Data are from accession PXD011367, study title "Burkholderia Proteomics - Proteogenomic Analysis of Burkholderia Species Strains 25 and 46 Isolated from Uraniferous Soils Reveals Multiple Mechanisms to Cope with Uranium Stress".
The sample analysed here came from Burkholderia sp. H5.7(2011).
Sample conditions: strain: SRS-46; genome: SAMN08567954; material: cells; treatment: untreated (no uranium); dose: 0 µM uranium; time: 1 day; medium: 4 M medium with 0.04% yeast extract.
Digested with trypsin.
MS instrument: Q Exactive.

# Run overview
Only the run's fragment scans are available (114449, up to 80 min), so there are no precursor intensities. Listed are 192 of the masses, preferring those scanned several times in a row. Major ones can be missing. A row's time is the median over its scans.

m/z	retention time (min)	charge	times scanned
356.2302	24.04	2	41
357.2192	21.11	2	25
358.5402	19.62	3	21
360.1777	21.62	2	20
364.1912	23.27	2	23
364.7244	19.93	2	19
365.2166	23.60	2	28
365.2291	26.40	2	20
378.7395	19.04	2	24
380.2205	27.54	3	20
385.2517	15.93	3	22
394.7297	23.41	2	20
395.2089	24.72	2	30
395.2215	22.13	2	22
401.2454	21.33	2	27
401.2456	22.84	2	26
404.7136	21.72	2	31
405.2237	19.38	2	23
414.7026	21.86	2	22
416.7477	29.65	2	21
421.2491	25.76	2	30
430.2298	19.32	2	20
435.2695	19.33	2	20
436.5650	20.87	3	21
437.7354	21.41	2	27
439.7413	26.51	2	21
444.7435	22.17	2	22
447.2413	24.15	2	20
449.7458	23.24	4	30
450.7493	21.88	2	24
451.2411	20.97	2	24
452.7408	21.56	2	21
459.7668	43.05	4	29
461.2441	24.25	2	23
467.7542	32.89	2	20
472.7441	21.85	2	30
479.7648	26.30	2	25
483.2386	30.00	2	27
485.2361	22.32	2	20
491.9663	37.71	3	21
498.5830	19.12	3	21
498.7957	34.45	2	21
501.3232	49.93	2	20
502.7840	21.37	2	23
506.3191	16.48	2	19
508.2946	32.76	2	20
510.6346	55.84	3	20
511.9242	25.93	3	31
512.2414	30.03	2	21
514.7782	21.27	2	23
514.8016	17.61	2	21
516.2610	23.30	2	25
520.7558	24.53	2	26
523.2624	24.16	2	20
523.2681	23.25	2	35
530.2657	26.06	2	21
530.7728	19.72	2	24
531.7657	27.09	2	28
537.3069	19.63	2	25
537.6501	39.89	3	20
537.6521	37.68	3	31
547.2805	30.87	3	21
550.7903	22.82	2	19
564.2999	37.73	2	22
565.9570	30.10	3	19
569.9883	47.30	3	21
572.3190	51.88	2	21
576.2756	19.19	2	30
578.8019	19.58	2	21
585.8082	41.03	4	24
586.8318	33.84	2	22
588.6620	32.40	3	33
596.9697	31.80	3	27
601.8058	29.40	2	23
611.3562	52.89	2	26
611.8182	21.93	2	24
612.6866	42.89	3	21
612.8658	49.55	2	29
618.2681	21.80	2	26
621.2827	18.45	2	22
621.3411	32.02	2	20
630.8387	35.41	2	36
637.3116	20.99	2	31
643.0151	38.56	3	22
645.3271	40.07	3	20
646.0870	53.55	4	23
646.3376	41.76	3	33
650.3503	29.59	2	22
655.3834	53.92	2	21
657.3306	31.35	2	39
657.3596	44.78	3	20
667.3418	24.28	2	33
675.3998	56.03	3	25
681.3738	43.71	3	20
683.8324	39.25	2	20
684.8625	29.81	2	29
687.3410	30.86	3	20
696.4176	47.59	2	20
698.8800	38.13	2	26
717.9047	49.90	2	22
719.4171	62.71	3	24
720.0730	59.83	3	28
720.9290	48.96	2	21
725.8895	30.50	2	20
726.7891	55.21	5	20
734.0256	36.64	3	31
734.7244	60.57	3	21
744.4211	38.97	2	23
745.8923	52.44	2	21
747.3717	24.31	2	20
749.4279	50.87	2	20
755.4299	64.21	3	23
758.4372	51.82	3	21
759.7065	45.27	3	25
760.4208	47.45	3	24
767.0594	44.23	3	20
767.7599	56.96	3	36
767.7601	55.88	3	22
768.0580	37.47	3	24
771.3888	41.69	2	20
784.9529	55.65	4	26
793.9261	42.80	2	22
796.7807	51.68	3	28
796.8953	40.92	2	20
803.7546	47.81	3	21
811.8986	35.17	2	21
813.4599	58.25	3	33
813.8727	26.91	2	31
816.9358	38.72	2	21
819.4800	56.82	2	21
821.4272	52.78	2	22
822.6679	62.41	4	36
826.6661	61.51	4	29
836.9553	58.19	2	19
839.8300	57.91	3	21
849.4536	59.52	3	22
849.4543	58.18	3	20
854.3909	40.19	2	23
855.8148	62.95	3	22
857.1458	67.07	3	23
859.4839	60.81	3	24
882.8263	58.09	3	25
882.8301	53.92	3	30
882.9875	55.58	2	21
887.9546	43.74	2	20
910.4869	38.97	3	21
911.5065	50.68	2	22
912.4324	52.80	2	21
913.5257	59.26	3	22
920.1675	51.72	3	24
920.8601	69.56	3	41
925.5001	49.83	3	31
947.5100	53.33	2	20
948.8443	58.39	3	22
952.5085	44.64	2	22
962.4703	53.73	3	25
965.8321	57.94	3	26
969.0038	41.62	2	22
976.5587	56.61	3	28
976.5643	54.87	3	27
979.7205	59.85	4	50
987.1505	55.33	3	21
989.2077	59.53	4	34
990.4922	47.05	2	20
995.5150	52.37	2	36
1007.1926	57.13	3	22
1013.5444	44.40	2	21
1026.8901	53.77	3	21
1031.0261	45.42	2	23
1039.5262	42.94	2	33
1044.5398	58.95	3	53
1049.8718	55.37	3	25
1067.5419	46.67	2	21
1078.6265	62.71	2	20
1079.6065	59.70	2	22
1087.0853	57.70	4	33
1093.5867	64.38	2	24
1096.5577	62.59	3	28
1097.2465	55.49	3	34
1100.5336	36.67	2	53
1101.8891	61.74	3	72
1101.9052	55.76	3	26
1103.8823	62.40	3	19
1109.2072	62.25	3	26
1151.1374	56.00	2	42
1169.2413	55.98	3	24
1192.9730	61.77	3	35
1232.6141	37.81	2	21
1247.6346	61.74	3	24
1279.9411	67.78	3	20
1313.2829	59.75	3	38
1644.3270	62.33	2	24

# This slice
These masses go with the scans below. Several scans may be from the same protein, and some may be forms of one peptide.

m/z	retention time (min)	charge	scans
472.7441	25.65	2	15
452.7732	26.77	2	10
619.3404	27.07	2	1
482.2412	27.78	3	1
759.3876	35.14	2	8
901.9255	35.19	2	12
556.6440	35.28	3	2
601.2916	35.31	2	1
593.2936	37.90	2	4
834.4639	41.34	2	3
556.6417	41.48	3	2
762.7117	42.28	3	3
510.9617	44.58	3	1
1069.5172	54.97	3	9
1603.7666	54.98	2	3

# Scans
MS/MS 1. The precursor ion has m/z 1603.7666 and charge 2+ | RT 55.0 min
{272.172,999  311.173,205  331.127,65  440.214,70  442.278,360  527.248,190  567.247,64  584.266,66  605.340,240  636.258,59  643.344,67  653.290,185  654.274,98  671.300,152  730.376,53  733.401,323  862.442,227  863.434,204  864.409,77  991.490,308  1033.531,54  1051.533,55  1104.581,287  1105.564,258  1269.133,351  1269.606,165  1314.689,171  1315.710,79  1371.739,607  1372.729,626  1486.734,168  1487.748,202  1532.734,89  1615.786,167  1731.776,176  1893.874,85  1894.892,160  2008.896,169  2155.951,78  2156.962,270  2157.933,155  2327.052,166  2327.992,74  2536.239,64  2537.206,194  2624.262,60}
Assignments: 272.17: y2 +PR; 442.28: y4 +GI; 605.34: y5 +Y; 733.40: y6 +Q; 862.44: y7 +E; 991.49: y8 +E; 1104.58: y9 +L; 1314.69: y11 +PI; 1371.74: y12 +G; 1486.73: y13 +D; 1615.79: y14 +E; 1893.87: y16 +YD; 2008.90: y17 +D; 2155.95: y18 +F; 2536.24: y22; 584.27: b6; 671.30: b7 +S; 1051.53: b11; 567.25: b6-NH3; 653.29: b7-H2O; 654.27: b7-NH3; 863.43: b9-H2O; 864.41: b9-NH3; 1033.53: b11-H2O; 2327.05: b22-H2O; 311.17: internal-PVN; 331.13: internal-NES; 440.21: internal-PVNE; 527.25: internal-PVNES; 643.34: internal-PLGLFD; 1487.75: y13 13C; 1894.89: y16 13C
Best candidate: GSPVNESPLGLFDYDEDGPILEEQYGIPR, probability 0.99

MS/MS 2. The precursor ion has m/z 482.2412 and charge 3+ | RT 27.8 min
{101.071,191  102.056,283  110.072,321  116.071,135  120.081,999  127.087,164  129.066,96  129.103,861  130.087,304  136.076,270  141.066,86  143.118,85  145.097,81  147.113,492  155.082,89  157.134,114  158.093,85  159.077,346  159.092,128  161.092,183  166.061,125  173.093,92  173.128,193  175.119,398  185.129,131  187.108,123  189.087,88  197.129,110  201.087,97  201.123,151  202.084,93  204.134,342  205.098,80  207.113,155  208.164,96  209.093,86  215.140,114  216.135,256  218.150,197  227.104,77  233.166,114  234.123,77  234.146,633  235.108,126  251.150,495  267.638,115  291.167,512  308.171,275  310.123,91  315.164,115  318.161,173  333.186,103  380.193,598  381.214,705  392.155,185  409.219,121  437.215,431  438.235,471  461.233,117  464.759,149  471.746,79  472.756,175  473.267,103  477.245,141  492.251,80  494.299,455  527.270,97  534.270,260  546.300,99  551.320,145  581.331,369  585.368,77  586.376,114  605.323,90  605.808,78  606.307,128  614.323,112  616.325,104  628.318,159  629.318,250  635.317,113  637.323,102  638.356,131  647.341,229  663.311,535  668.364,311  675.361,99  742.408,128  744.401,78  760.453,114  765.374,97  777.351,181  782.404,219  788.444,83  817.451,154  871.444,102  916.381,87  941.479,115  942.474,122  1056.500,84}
Assignments: 147.11: y1 +K; 234.15: y2 +S; 381.21: y3 +F; 494.30: y4 +L; 581.33: y5 +S; 291.17: y5++; 668.36: y6 +S; 782.40: y7 +N; 251.15: b2 +LH; 437.22: b3 +E(cam); 534.27: b4 +P; 267.64: b4++; 663.31: b5 +E; 777.35: b6 +N; 129.10: y1-H2O; 130.09: y1-NH3; 216.14: y2-H2O; 765.37: y7-NH3; 409.22: a3; 635.32: a5; 102.06: immonium E; 110.07: immonium H; 120.08: immonium F
Best candidate: LHE(cam)PENSSLFSK, probability 0.50; or LHEPE(cam)NSSLFSK, probability 0.10; or LH(cam)EPENSSLFSK, probability 0.05; or (cam)-LHEPENSSLFSK, probability 0.05
Too few site-determining ions to place the modification firmly.

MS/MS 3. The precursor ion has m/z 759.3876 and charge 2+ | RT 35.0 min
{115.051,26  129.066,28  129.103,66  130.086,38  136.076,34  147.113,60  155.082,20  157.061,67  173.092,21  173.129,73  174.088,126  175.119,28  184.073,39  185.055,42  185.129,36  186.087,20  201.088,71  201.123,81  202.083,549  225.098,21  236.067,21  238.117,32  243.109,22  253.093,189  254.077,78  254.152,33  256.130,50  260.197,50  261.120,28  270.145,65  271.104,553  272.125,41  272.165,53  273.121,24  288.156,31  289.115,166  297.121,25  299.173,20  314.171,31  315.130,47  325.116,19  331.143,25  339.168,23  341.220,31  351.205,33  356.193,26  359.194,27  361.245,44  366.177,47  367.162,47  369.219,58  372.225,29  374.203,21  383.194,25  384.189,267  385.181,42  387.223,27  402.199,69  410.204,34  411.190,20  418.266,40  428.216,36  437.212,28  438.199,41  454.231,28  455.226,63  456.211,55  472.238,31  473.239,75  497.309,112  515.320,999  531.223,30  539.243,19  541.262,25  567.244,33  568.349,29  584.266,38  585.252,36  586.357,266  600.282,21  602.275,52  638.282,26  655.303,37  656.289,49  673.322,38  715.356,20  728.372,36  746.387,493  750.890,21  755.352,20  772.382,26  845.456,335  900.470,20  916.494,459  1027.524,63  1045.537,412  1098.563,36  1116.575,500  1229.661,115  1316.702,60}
Assignments: 147.11: y1 +K; 260.20: y2 +L; 361.25: y3 +T; 418.27: y4 +G; 515.32: y5 +P; 586.36: y6 +A; 746.39: y7 +C(cam); 845.46: y8 +V; 916.49: y9 +A; 1045.54: y10 +E; 1116.58: y11 +A; 1229.66: y12 +L; 1316.70: y13 +S; 202.08: b2 +NS; 289.12: b3 +S; 402.20: b4 +L; 473.24: b5 +A; 602.28: b6 +E; 673.32: b7 +A; 772.38: b8 +V; 129.10: y1-H2O; 130.09: y1-NH3; 497.31: y5-H2O; 568.35: y6-H2O; 728.37: y7-H2O; 1027.52: y10-H2O; 1098.56: y11-H2O; 184.07: b2-H2O; 185.06: b2-NH3; 271.10: b3-H2O; 384.19: b4-H2O; 455.23: b5-H2O; 456.21: b5-NH3; 584.27: b6-H2O; 585.25: b6-NH3; 655.30: b7-H2O; 656.29: b7-NH3; 755.35: b8-NH3; 174.09: a2; 261.12: a3; 374.20: a4; 155.08: internal-PG; 173.09: internal-AE-CO; 173.13: internal-SL-CO; 185.13: internal-LA; 201.09: internal-AE; 201.12: internal-SL; 238.12: internal-PGT-H2O; 256.13: internal-PGT; 270.15: internal-SSL-H2O; 272.13: internal-AEA; 288.16: internal-SSL; 314.17: internal-LAE; 331.14: internal-AVC(cam); 359.19: internal-SSLA
Best candidate: NSSLAEAVC(cam)APGTLK, probability 0.99

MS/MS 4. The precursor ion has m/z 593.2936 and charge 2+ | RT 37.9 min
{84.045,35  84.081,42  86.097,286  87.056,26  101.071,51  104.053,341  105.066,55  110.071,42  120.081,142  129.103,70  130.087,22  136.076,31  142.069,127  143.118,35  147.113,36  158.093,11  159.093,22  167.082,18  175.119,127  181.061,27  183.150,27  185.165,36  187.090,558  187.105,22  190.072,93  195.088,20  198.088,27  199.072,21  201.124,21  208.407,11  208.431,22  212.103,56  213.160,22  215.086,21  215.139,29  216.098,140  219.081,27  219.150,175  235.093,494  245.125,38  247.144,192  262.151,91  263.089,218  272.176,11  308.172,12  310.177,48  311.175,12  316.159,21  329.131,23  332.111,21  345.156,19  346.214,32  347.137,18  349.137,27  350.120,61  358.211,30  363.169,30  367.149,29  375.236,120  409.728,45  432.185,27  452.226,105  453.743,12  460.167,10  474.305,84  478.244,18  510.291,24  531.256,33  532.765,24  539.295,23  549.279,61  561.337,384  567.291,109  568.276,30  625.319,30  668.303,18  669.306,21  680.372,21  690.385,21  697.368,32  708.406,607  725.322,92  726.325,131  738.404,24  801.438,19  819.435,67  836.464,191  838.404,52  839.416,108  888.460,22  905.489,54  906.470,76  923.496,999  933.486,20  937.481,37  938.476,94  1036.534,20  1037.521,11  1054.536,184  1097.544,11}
Assignments: 175.12: y1 +R; 262.15: y2 +S; 375.24: y3 +L; 474.31: y4 +V; 561.34: y5 +S; 708.41: y6 +F; 836.46: y7 +Q; 923.50: y8 +S; 1054.54: y9 +M; 263.09: b2 +MM; 350.12: b3 +S; 158.09: y1-NH3; 245.13: y2-NH3; 358.21: y3-NH3; 819.44: y7-NH3; 409.73: y7-H2O++; 905.49: y8-H2O; 906.47: y8-NH3; 453.74: y8-NH3++; 1036.53: y9-H2O; 332.11: b3-H2O; 460.17: b4-H2O; 235.09: a2; 185.17: internal-VL-CO; 198.09: internal-SQ-H2O; 201.12: internal-LS; 213.16: internal-VL; 216.10: internal-SQ; 219.08: internal-MS; 329.13: internal-MSQ-H2O; 345.16: internal-SQF-H2O; 347.14: internal-MSQ; 363.17: internal-SQF; 84.05: immonium Q-NH3; 86.10: immonium L/I; 101.07: immonium Q; 104.05: immonium M; 120.08: immonium F
Best candidate: MMSQFSVLSR, probability 0.99
Likely also present: FVVLGTDGYGR [z=2] - 247.14: b2; 346.21: b3; 452.23: y4; 668.30: y6; 725.32: y7; 838.40: y8; 937.48: y9

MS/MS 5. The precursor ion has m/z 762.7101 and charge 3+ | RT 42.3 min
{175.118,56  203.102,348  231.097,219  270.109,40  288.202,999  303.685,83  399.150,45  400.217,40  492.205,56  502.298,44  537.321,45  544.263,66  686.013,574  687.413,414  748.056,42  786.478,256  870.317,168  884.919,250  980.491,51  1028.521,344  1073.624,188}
Assignments: 175.12: y1 +R; 288.20: y2 +I; 502.30: y4 +VD; 687.41: y6 +GK; 786.48: y7 +V; 1073.62: y10 +SSL; 537.32: y10++; 1028.52: y19++; 686.01: y19+++; 231.10: b2 +TE; 203.10: a2; 270.11: internal-PGD; 399.15: internal-EPGD; 400.22: internal-GKVD
Best candidate: TEPGDENNQDISSLVGKVDIR, probability 0.90

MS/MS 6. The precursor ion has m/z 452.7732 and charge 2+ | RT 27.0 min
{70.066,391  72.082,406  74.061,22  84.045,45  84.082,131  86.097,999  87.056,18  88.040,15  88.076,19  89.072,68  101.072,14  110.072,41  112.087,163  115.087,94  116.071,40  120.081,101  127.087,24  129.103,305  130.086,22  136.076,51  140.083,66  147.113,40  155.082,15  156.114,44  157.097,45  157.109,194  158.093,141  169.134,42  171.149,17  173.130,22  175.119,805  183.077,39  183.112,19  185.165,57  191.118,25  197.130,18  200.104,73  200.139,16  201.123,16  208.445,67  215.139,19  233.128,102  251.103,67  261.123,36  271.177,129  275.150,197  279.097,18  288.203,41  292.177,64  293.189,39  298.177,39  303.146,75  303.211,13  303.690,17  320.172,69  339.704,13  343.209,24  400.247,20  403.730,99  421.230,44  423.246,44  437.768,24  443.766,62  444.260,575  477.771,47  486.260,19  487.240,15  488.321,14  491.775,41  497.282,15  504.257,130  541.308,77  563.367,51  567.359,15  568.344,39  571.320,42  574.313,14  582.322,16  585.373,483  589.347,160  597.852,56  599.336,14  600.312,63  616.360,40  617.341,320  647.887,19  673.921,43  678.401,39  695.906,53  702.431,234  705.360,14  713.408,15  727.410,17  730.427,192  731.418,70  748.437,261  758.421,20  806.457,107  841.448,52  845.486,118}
Assignments: 175.12: y1 +R; 288.20: y2 +L; 488.32: y4 +SI; 585.37: y5 +P; 293.19: y5++; 748.44: y6 +Y; 320.17: b2 +RY; 504.26: b4 +PS; 617.34: b5 +I; 730.43: b6 +L; 157.11: y1-H2O; 158.09: y1-NH3; 271.18: y2-NH3; 567.36: y5-H2O; 568.34: y5-NH3; 303.15: b2-NH3; 599.34: b5-H2O; 600.31: b5-NH3; 292.18: a2; 589.35: a5; 702.43: a6; 443.77: p-H2O++; 444.26: p-NH3++; 173.13: internal-SI-CO; 183.11: internal-SI-H2O; 201.12: internal-SI; 233.13: internal-YP-CO; 261.12: internal-YP; 298.18: internal-PSI; 70.07: immonium P; 86.10: immonium L/I; 112.09: immonium R-NH3; 136.08: immonium Y
Best candidate: RYPSILR, probability 0.99

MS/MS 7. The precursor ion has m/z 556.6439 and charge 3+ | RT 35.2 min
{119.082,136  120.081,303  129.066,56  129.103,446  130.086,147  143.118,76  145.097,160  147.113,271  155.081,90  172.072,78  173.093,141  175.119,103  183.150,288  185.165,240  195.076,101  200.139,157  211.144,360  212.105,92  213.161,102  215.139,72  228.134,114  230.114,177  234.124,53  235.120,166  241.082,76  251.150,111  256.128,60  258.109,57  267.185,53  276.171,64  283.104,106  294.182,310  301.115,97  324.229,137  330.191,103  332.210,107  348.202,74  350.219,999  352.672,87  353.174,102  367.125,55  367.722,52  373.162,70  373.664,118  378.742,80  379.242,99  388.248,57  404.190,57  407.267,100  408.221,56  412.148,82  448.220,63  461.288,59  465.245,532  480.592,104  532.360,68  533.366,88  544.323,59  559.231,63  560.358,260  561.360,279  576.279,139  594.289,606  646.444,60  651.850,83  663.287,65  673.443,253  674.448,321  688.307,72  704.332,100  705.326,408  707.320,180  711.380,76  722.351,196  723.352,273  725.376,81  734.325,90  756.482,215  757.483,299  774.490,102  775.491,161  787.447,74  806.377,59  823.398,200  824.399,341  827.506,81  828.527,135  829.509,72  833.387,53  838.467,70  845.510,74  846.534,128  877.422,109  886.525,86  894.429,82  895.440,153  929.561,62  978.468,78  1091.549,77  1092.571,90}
Assignments: 147.11: y1 +K; 294.18: y2 +F; 408.22: y3 +N; 465.25: y4 +G; 594.29: y5 +E; 722.35: y6 +Q; 823.40: y7 +T; 894.43: y8 +A; 213.16: b2 +VL; 350.22: b3 +H; 560.36: b5 +PL; 673.44: b6 +L; 774.49: b7 +T; 129.10: y1-H2O; 130.09: y1-NH3; 276.17: y2-H2O; 448.22: y4-NH3; 576.28: y5-H2O; 704.33: y6-H2O; 705.33: y6-NH3; 352.67: y6-H2O++; 806.38: y7-NH3; 978.47: y9-NH3; 1091.55: y10-NH3; 332.21: b3-H2O; 756.48: b7-H2O; 378.74: b7-H2O++; 827.51: b8-H2O; 185.17: a2; 532.36: a5; 145.10: internal-TA-CO; 155.08: internal-TA-H2O; 172.07: internal-GN; 173.09: internal-TA; 183.15: internal-PL-CO; 211.14: internal-PL; 212.11: internal-TQ-H2O; 215.14: internal-LT; 230.11: internal-TQ; 235.12: internal-HP; 251.15: internal-LH; 258.11: internal-QE; 283.10: internal-EGN-H2O; 301.12: internal-EGN; 324.23: internal-PLL; 348.20: internal-LHP; 461.29: internal-LHPL; 120.08: immonium F
Best candidate: VLHPLLTATQEGNFK, probability 0.99

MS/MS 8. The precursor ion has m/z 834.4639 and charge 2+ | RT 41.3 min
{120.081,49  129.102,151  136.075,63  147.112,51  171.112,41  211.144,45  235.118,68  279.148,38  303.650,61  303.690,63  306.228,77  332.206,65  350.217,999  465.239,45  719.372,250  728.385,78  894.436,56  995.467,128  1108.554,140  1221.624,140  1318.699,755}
Same neutral mass as scan 7, at another charge, but 6 min later. The peaks in common include scan 7's b3, y1, y4 and y8.
Assignments: 147.11: y1 +K; 465.24: y4 +GNF; 894.44: y8; 995.47: y9 +T; 1108.55: y10 +L; 1221.62: y11 +L; 1318.70: y12 +P; 728.39: y13++ +H; 350.22: b3 +VLH; 129.10: y1-H2O; 719.37: y13-H2O++; 332.21: b3-H2O; 211.14: internal-PL; 235.12: internal-HP; 120.08: immonium F
Best candidate: VLHPLLTATQEGNFK, probability 0.99

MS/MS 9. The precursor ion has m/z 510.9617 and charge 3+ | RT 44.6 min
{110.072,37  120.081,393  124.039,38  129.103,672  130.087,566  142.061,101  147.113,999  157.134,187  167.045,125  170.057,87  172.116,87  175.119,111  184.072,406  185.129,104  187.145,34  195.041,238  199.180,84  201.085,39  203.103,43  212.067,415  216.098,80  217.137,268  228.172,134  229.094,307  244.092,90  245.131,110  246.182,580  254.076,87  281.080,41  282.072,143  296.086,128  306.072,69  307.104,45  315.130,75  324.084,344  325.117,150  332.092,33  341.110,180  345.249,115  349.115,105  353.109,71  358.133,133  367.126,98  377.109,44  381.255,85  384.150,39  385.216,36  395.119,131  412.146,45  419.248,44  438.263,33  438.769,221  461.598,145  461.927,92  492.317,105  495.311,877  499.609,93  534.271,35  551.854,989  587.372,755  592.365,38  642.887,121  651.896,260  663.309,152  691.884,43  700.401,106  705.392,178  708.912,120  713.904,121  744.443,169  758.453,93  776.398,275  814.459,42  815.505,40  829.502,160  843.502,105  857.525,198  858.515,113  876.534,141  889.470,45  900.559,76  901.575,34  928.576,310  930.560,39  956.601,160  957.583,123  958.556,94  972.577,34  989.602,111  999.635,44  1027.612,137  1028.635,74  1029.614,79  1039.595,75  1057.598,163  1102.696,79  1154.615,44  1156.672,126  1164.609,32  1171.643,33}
Assignments: 147.11: y1 +K; 246.18: y2 +V; 345.25: y3 +V; 492.32: y4 +F; 381.26: y6++ +RI; 876.53: y7 +D; 438.77: y7++; 495.31: y8++ +L; 1102.70: y9 +L; 551.85: y9++; 587.37: y10++ +A; 651.90: y11++ +E; 708.91: y12++ +N; 229.09: b2 +NN; 358.13: b3 +E; 129.10: y1-H2O; 130.09: y1-NH3; 228.17: y2-H2O; 858.52: y7-H2O; 972.58: y8-NH3; 642.89: y11-H2O++; 700.40: y12-NH3++; 212.07: b2-NH3; 341.11: b3-NH3; 412.15: b4-NH3; 157.13: internal-AL-CO; 185.13: internal-AL; 201.09: internal-EA; 216.10: internal-NE-CO; 244.09: internal-NE; 315.13: internal-NEA; 120.08: immonium F
Best candidate: NNEALLDRIFVVK, probability 0.99

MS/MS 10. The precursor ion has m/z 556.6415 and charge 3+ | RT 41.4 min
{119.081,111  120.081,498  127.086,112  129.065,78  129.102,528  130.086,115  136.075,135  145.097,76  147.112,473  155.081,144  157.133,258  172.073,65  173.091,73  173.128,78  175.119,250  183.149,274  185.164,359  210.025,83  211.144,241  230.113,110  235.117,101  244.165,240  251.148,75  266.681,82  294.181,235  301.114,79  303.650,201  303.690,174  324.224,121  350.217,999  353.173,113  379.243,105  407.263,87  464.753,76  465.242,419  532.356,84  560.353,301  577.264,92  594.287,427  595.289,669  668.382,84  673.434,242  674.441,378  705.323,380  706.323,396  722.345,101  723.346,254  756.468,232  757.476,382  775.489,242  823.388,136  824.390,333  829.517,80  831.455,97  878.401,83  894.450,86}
The same precursor as scan 7, but 6 min later. Recurring here: that scan's b5, b6, y1, y2, y4, y5, y6 and y7.
Assignments: 147.11: y1 +K; 294.18: y2 +F; 465.24: y4 +GN; 594.29: y5 +E; 722.35: y6 +Q; 823.39: y7 +T; 350.22: b3 +VLH; 560.35: b5 +PL; 673.43: b6 +L; 129.10: y1-H2O; 130.09: y1-NH3; 577.26: y5-NH3; 705.32: y6-NH3; 756.47: b7-H2O; 185.16: a2; 532.36: a5; 145.10: internal-TA-CO; 155.08: internal-TA-H2O; 172.07: internal-GN; 173.09: internal-TA; 183.15: internal-PL-CO; 211.14: internal-PL; 230.11: internal-TQ; 235.12: internal-HP; 251.15: internal-LH; 301.11: internal-EGN; 324.22: internal-PLL; 120.08: immonium F
Best candidate: VLHPLLTATQEGNFK, probability 0.99

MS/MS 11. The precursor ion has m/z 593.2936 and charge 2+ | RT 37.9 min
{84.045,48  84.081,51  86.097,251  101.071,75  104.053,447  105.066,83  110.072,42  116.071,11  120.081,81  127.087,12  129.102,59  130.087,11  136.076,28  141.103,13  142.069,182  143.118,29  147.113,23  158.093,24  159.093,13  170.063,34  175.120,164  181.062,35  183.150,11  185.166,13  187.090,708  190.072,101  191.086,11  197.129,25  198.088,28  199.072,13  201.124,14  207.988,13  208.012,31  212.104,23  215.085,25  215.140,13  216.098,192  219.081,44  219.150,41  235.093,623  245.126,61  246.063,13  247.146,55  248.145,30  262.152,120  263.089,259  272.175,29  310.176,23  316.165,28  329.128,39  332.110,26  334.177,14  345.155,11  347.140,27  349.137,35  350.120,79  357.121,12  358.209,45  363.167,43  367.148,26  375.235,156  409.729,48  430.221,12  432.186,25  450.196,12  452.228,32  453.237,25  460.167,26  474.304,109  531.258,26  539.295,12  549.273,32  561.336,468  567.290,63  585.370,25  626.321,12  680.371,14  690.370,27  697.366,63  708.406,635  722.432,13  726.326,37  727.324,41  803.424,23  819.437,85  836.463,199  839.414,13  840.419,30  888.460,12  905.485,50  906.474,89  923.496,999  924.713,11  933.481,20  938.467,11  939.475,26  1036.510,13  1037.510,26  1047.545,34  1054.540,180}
Same precursor as scan 4 and at about the same time. The peaks in common include scan 4's y2, y3, y4, y5, y6, y7, y8 and y9.
Assignments: 175.12: y1 +R; 262.15: y2 +S; 375.24: y3 +L; 474.30: y4 +V; 561.34: y5 +S; 708.41: y6 +F; 836.46: y7 +Q; 923.50: y8 +S; 1054.54: y9 +M; 263.09: b2 +MM; 350.12: b3 +S; 158.09: y1-NH3; 245.13: y2-NH3; 358.21: y3-NH3; 819.44: y7-NH3; 409.73: y7-H2O++; 905.49: y8-H2O; 906.47: y8-NH3; 1037.51: y9-NH3; 332.11: b3-H2O; 460.17: b4-H2O; 235.09: a2; 191.09: internal-MS-CO; 198.09: internal-SQ-H2O; 201.12: internal-LS; 216.10: internal-SQ; 219.08: internal-MS; 316.17: internal-FSV-H2O; 329.13: internal-MSQ-H2O; 334.18: internal-FSV; 345.16: internal-SQF-H2O; 347.14: internal-MSQ; 363.17: internal-SQF; 450.20: internal-SQFS; 84.05: immonium Q-NH3; 86.10: immonium L/I; 101.07: immonium Q; 104.05: immonium M; 120.08: immonium F
Best candidate: MMSQFSVLSR, probability 0.99

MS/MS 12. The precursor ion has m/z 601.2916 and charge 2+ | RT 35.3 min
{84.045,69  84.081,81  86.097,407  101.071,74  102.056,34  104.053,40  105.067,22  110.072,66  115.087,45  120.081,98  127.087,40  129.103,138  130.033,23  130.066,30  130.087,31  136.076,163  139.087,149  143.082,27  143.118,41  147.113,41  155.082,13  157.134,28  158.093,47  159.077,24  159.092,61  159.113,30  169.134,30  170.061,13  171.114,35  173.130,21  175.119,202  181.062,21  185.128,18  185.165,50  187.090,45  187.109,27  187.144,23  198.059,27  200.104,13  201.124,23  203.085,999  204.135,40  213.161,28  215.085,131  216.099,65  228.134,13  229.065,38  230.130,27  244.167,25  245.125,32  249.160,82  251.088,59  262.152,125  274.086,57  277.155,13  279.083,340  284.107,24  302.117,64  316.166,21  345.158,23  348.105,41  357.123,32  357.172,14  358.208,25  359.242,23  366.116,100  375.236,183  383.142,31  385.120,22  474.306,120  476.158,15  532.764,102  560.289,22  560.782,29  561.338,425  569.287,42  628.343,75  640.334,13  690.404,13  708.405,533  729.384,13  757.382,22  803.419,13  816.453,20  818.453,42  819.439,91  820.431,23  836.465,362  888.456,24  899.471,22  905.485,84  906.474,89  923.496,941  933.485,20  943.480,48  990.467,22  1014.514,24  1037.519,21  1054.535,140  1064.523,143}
Relative to scan 4, this peptide measures about 16.00 Da heavier. Shared peaks include that scan's y2, y3, y4, y5, y6, y7, y8 and y9. Moved by the same mass: that scan's b2 to 279.08, b3 to 366.12.
Assignments: 175.12: y1 +R; 262.15: y2 +S; 375.24: y3 +L; 474.31: y4 +V; 561.34: y5 +S; 708.41: y6 +F; 836.47: y7 +Q; 923.50: y8 +S; 1054.54: y9 +M; 279.08: b2 +M(ox)M; 366.12: b3 +S; 158.09: y1-NH3; 245.13: y2-NH3; 358.21: y3-NH3; 818.45: y7-H2O; 819.44: y7-NH3; 905.49: y8-H2O; 906.47: y8-NH3; 1037.52: y9-NH3; 215.09: b2-CH4SO; 302.12: b3-CH4SO; 348.11: b3-H2O; 251.09: a2; 569.29: p-CH4SO++; 159.11: internal-SV-CO; 173.13: internal-LS-CO; 185.17: internal-VL-CO; 187.11: internal-SV; 201.12: internal-LS; 213.16: internal-VL; 216.10: internal-SQ; 84.05: immonium Q-NH3; 86.10: immonium L/I; 101.07: immonium Q; 104.05: immonium M; 120.08: immonium F
Best candidate: M(ox)MSQFSVLSR, probability 0.98

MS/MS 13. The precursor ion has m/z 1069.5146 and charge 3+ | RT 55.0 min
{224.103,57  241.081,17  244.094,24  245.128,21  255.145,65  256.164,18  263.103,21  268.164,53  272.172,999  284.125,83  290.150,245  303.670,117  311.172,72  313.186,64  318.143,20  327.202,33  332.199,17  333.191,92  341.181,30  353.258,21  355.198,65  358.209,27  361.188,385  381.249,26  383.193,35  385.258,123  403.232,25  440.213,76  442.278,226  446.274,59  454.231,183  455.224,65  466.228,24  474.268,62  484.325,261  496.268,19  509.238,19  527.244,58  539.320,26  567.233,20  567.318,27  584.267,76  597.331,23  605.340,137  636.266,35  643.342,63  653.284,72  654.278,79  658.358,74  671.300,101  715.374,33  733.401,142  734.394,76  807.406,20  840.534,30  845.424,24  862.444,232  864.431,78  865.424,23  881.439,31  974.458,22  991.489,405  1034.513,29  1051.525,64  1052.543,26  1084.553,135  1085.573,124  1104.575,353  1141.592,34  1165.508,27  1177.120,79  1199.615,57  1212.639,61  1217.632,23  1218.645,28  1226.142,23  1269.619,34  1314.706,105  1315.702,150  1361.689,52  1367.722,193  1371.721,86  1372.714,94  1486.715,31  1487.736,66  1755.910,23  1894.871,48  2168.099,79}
The same neutral mass as scan 1, at another charge and at about the same time. Recurring here: scan 1's y4, y5, y6, y7, y8, y9, y11 and y12.
Assignments: 272.17: y2 +PR; 385.26: y3 +I; 442.28: y4 +G; 605.34: y5 +Y; 733.40: y6 +Q; 862.44: y7 +E; 991.49: y8 +E; 1104.58: y9 +L; 1314.71: y11 +PI; 1371.72: y12 +G; 341.18: b4; 455.22: b5 +N; 584.27: b6 +E; 671.30: b7 +S; 881.44: b9 +PL; 255.15: y2-NH3; 845.42: y7-NH3; 974.46: y8-NH3; 224.10: b3-H2O; 567.23: b6-NH3; 653.28: b7-H2O; 654.28: b7-NH3; 1034.51: b11-NH3; 313.19: a4; 244.09: internal-NE; 263.10: internal-FD; 268.16: internal-PLG; 311.17: internal-PVN; 355.20: internal-SPLG; 381.25: internal-PLGL; 383.19: internal-DGPI; 440.21: internal-PVNE; 527.24: internal-PVNES; 643.34: internal-PLGLFD; 1315.70: y11 13C; 1372.71: y12 13C
Best candidate: GSPVNESPLGLFDYDEDGPILEEQYGIPR, probability 0.99

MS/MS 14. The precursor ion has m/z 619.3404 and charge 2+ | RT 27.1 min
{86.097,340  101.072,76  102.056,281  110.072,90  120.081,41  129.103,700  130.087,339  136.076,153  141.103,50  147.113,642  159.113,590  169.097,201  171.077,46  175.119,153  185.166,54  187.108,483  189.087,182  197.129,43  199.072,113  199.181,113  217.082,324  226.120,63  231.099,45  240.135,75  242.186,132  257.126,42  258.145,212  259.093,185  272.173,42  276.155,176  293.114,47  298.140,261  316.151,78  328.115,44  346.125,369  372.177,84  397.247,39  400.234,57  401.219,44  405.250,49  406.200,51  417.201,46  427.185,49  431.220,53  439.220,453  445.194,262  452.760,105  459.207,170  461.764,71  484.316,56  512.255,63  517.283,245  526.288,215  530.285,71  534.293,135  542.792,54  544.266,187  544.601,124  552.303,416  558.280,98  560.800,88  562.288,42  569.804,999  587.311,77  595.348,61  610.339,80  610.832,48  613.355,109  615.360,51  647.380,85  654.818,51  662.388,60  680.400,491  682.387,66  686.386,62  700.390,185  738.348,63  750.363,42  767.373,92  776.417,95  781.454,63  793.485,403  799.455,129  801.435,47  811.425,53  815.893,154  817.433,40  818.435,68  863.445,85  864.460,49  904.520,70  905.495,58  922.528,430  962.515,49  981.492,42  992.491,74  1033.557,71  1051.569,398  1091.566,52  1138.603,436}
Assignments: 147.11: y1 +K; 276.16: y2 +E; 439.22: y3 +Y; 552.30: y4 +I; 680.40: y5 +K; 793.49: y6 +I; 397.25: y6++; 922.53: y7 +E; 461.76: y7++; 1051.57: y8 +E; 526.29: y8++; 1138.60: y9 +S; 569.80: y9++; 187.11: b2 +VS; 316.15: b3 +E; 445.19: b4 +E; 558.28: b5 +I; 799.46: b7 +KI; 400.23: b7++; 962.52: b8 +Y; 1091.57: b9 +E; 129.10: y1-H2O; 130.09: y1-NH3; 258.15: y2-H2O; 534.29: y4-H2O; 662.39: y5-H2O; 904.52: y7-H2O; 905.50: y7-NH3; 452.76: y7-H2O++; 1033.56: y8-H2O; 517.28: y8-H2O++; 560.80: y9-H2O++; 169.10: b2-H2O; 298.14: b3-H2O; 427.19: b4-H2O; 781.45: b7-H2O; 159.11: a2; 417.20: a4; 530.29: a5; 610.34: p-H2O++; 189.09: internal-SE-CO; 199.07: internal-SE-H2O; 217.08: internal-SE; 231.10: internal-EE-CO; 242.19: internal-IK; 259.09: internal-EE; 293.11: internal-YE; 328.12: internal-SEE-H2O; 346.13: internal-SEE; 372.18: internal-EEI; 405.25: internal-KIY; 406.20: internal-IYE; 459.21: internal-SEEI; 484.32: internal-EIKI; 86.10: immonium L/I; 102.06: immonium E; 136.08: immonium Y
Best candidate: VSEEIKIYEK, probability 0.99

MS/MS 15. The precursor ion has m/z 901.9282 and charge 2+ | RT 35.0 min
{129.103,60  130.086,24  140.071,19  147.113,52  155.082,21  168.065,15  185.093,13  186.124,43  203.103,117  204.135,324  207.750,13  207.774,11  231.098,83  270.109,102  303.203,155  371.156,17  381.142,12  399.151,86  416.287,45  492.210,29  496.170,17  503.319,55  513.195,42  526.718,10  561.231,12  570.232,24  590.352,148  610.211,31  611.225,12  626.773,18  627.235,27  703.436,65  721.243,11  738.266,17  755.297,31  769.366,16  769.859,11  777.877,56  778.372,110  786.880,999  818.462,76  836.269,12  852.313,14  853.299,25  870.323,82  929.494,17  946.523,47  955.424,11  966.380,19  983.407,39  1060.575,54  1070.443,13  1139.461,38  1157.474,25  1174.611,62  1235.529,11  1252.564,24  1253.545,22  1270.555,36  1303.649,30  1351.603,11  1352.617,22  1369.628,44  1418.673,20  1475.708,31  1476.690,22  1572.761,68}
Against scan 5, this peptide measures about 483.27 Da lighter. The peaks in common include that scan's b2. Moved by the same mass, divided by the ion's charge: that scan's y7 to 303.20 (y3 here), y10 to 590.35 (y6 here), y19++ to 786.88 (y15++ here).
Assignments: 147.11: y1 +K; 204.14: y2 +G; 303.20: y3 +V; 416.29: y4 +L; 503.32: y5 +S; 590.35: y6 +S; 703.44: y7 +I; 818.46: y8 +D; 946.52: y9 +Q; 1060.58: y10 +N; 1174.61: y11 +N; 1303.65: y12 +E; 1418.67: y13 +D; 1475.71: y14 +G; 1572.76: y15 +P; 786.88: y15++; 231.10: b2 +TE; 129.10: y1-H2O; 130.09: y1-NH3; 186.12: y2-H2O; 929.49: y9-NH3; 777.88: y15-H2O++; 778.37: y15-NH3++; 203.10: a2; 155.08: internal-PG; 270.11: internal-PGD; 399.15: internal-EPGD; 513.20: internal-PGDEN; 627.24: internal-PGDENN
Best candidate: TEPGDENNQDISSLVGK, probability 0.99

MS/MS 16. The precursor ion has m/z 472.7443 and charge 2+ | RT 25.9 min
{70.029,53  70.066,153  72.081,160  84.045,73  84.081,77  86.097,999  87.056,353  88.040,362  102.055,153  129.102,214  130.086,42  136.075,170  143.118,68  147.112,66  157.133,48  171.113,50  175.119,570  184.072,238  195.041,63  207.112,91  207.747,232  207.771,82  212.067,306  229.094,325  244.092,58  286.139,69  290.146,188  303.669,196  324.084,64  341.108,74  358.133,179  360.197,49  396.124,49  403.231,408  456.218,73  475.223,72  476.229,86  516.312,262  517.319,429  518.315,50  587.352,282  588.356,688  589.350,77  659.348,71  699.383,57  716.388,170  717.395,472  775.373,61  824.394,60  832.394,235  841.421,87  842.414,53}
Relative to scan 9, this peptide measures about 586.39 Da lighter. The peaks in common include that scan's b2 and b3. Moved by the same mass: that scan's y7 to 290.15 (y2 here), y9 to 516.31 (y4 here).
Assignments: 175.12: y1 +R; 290.15: y2 +D; 403.23: y3 +L; 516.31: y4 +L; 587.35: y5 +A; 716.39: y6 +E; 229.09: b2 +NN; 358.13: b3 +E; 212.07: b2-NH3; 341.11: b3-NH3; 87.06: a1; 244.09: internal-NE; 84.05: immonium E-H2O; 86.10: immonium L/I; 88.04: immonium D; 102.06: immonium E
Best candidate: NNEALLDR, probability 0.99
Likely also present: LGDALDANR [z=2] - 171.11: b2; 286.14: b3; 360.20: y3; 475.22: y4; 659.35: y6

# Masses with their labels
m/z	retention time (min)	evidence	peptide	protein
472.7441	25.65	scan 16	NNEALLDR	PrkA AAA domain-containing protein (A0AA88Z2D6)
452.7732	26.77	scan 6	RYPSILR	PrkA AAA domain-containing protein (A0AA88Z2D6)
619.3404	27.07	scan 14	VSEEIKIYEK	PrkA AAA domain-containing protein (A0AA88Z2D6)
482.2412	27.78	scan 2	LHE(cam)PENSSLFSK (uncertain)	PrkA AAA domain-containing protein (A0AA88Z2D6), if the peptide is right
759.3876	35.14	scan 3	NSSLAEAVC(cam)APGTLK	PrkA AAA domain-containing protein (A0AA88Z2D6)
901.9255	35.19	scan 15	TEPGDENNQDISSLVGK	PrkA AAA domain-containing protein (A0AA88Z2D6)
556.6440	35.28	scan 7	VLHPLLTATQEGNFK	PrkA AAA domain-containing protein (A0AA88Z2D6)
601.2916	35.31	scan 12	M(ox)MSQFSVLSR	PrkA AAA domain-containing protein (A0AA88Z2D6)
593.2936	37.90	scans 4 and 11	MMSQFSVLSR	PrkA AAA domain-containing protein (A0AA88Z2D6)
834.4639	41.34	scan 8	VLHPLLTATQEGNFK	PrkA AAA domain-containing protein (A0AA88Z2D6)
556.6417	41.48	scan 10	VLHPLLTATQEGNFK	PrkA AAA domain-containing protein (A0AA88Z2D6)
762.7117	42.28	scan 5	TEPGDENNQDISSLVGKVDIR	PrkA AAA domain-containing protein (A0AA88Z2D6)
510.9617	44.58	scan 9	NNEALLDRIFVVK	PrkA AAA domain-containing protein (A0AA88Z2D6)
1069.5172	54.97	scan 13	GSPVNESPLGLFDYDEDGPILEEQYGIPR	PrkA AAA domain-containing protein (A0AA88Z2D6)
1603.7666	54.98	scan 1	GSPVNESPLGLFDYDEDGPILEEQYGIPR	PrkA AAA domain-containing protein (A0AA88Z2D6)

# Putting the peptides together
- Scans 1, 3, 4, 5, 6, 7, 8, 9, 10, 11, 12, 13, 14, 15 and 16: 10 peptides of PrkA AAA domain-containing protein (DM43_3556, A0AA88Z2D6, Burkholderia cepacia). These scans cover residues 137-165, 195-201, 208-228, 267-281, 312-324, 331-340 and 344-368 of its 640 residues. Scan 2 may belong here too.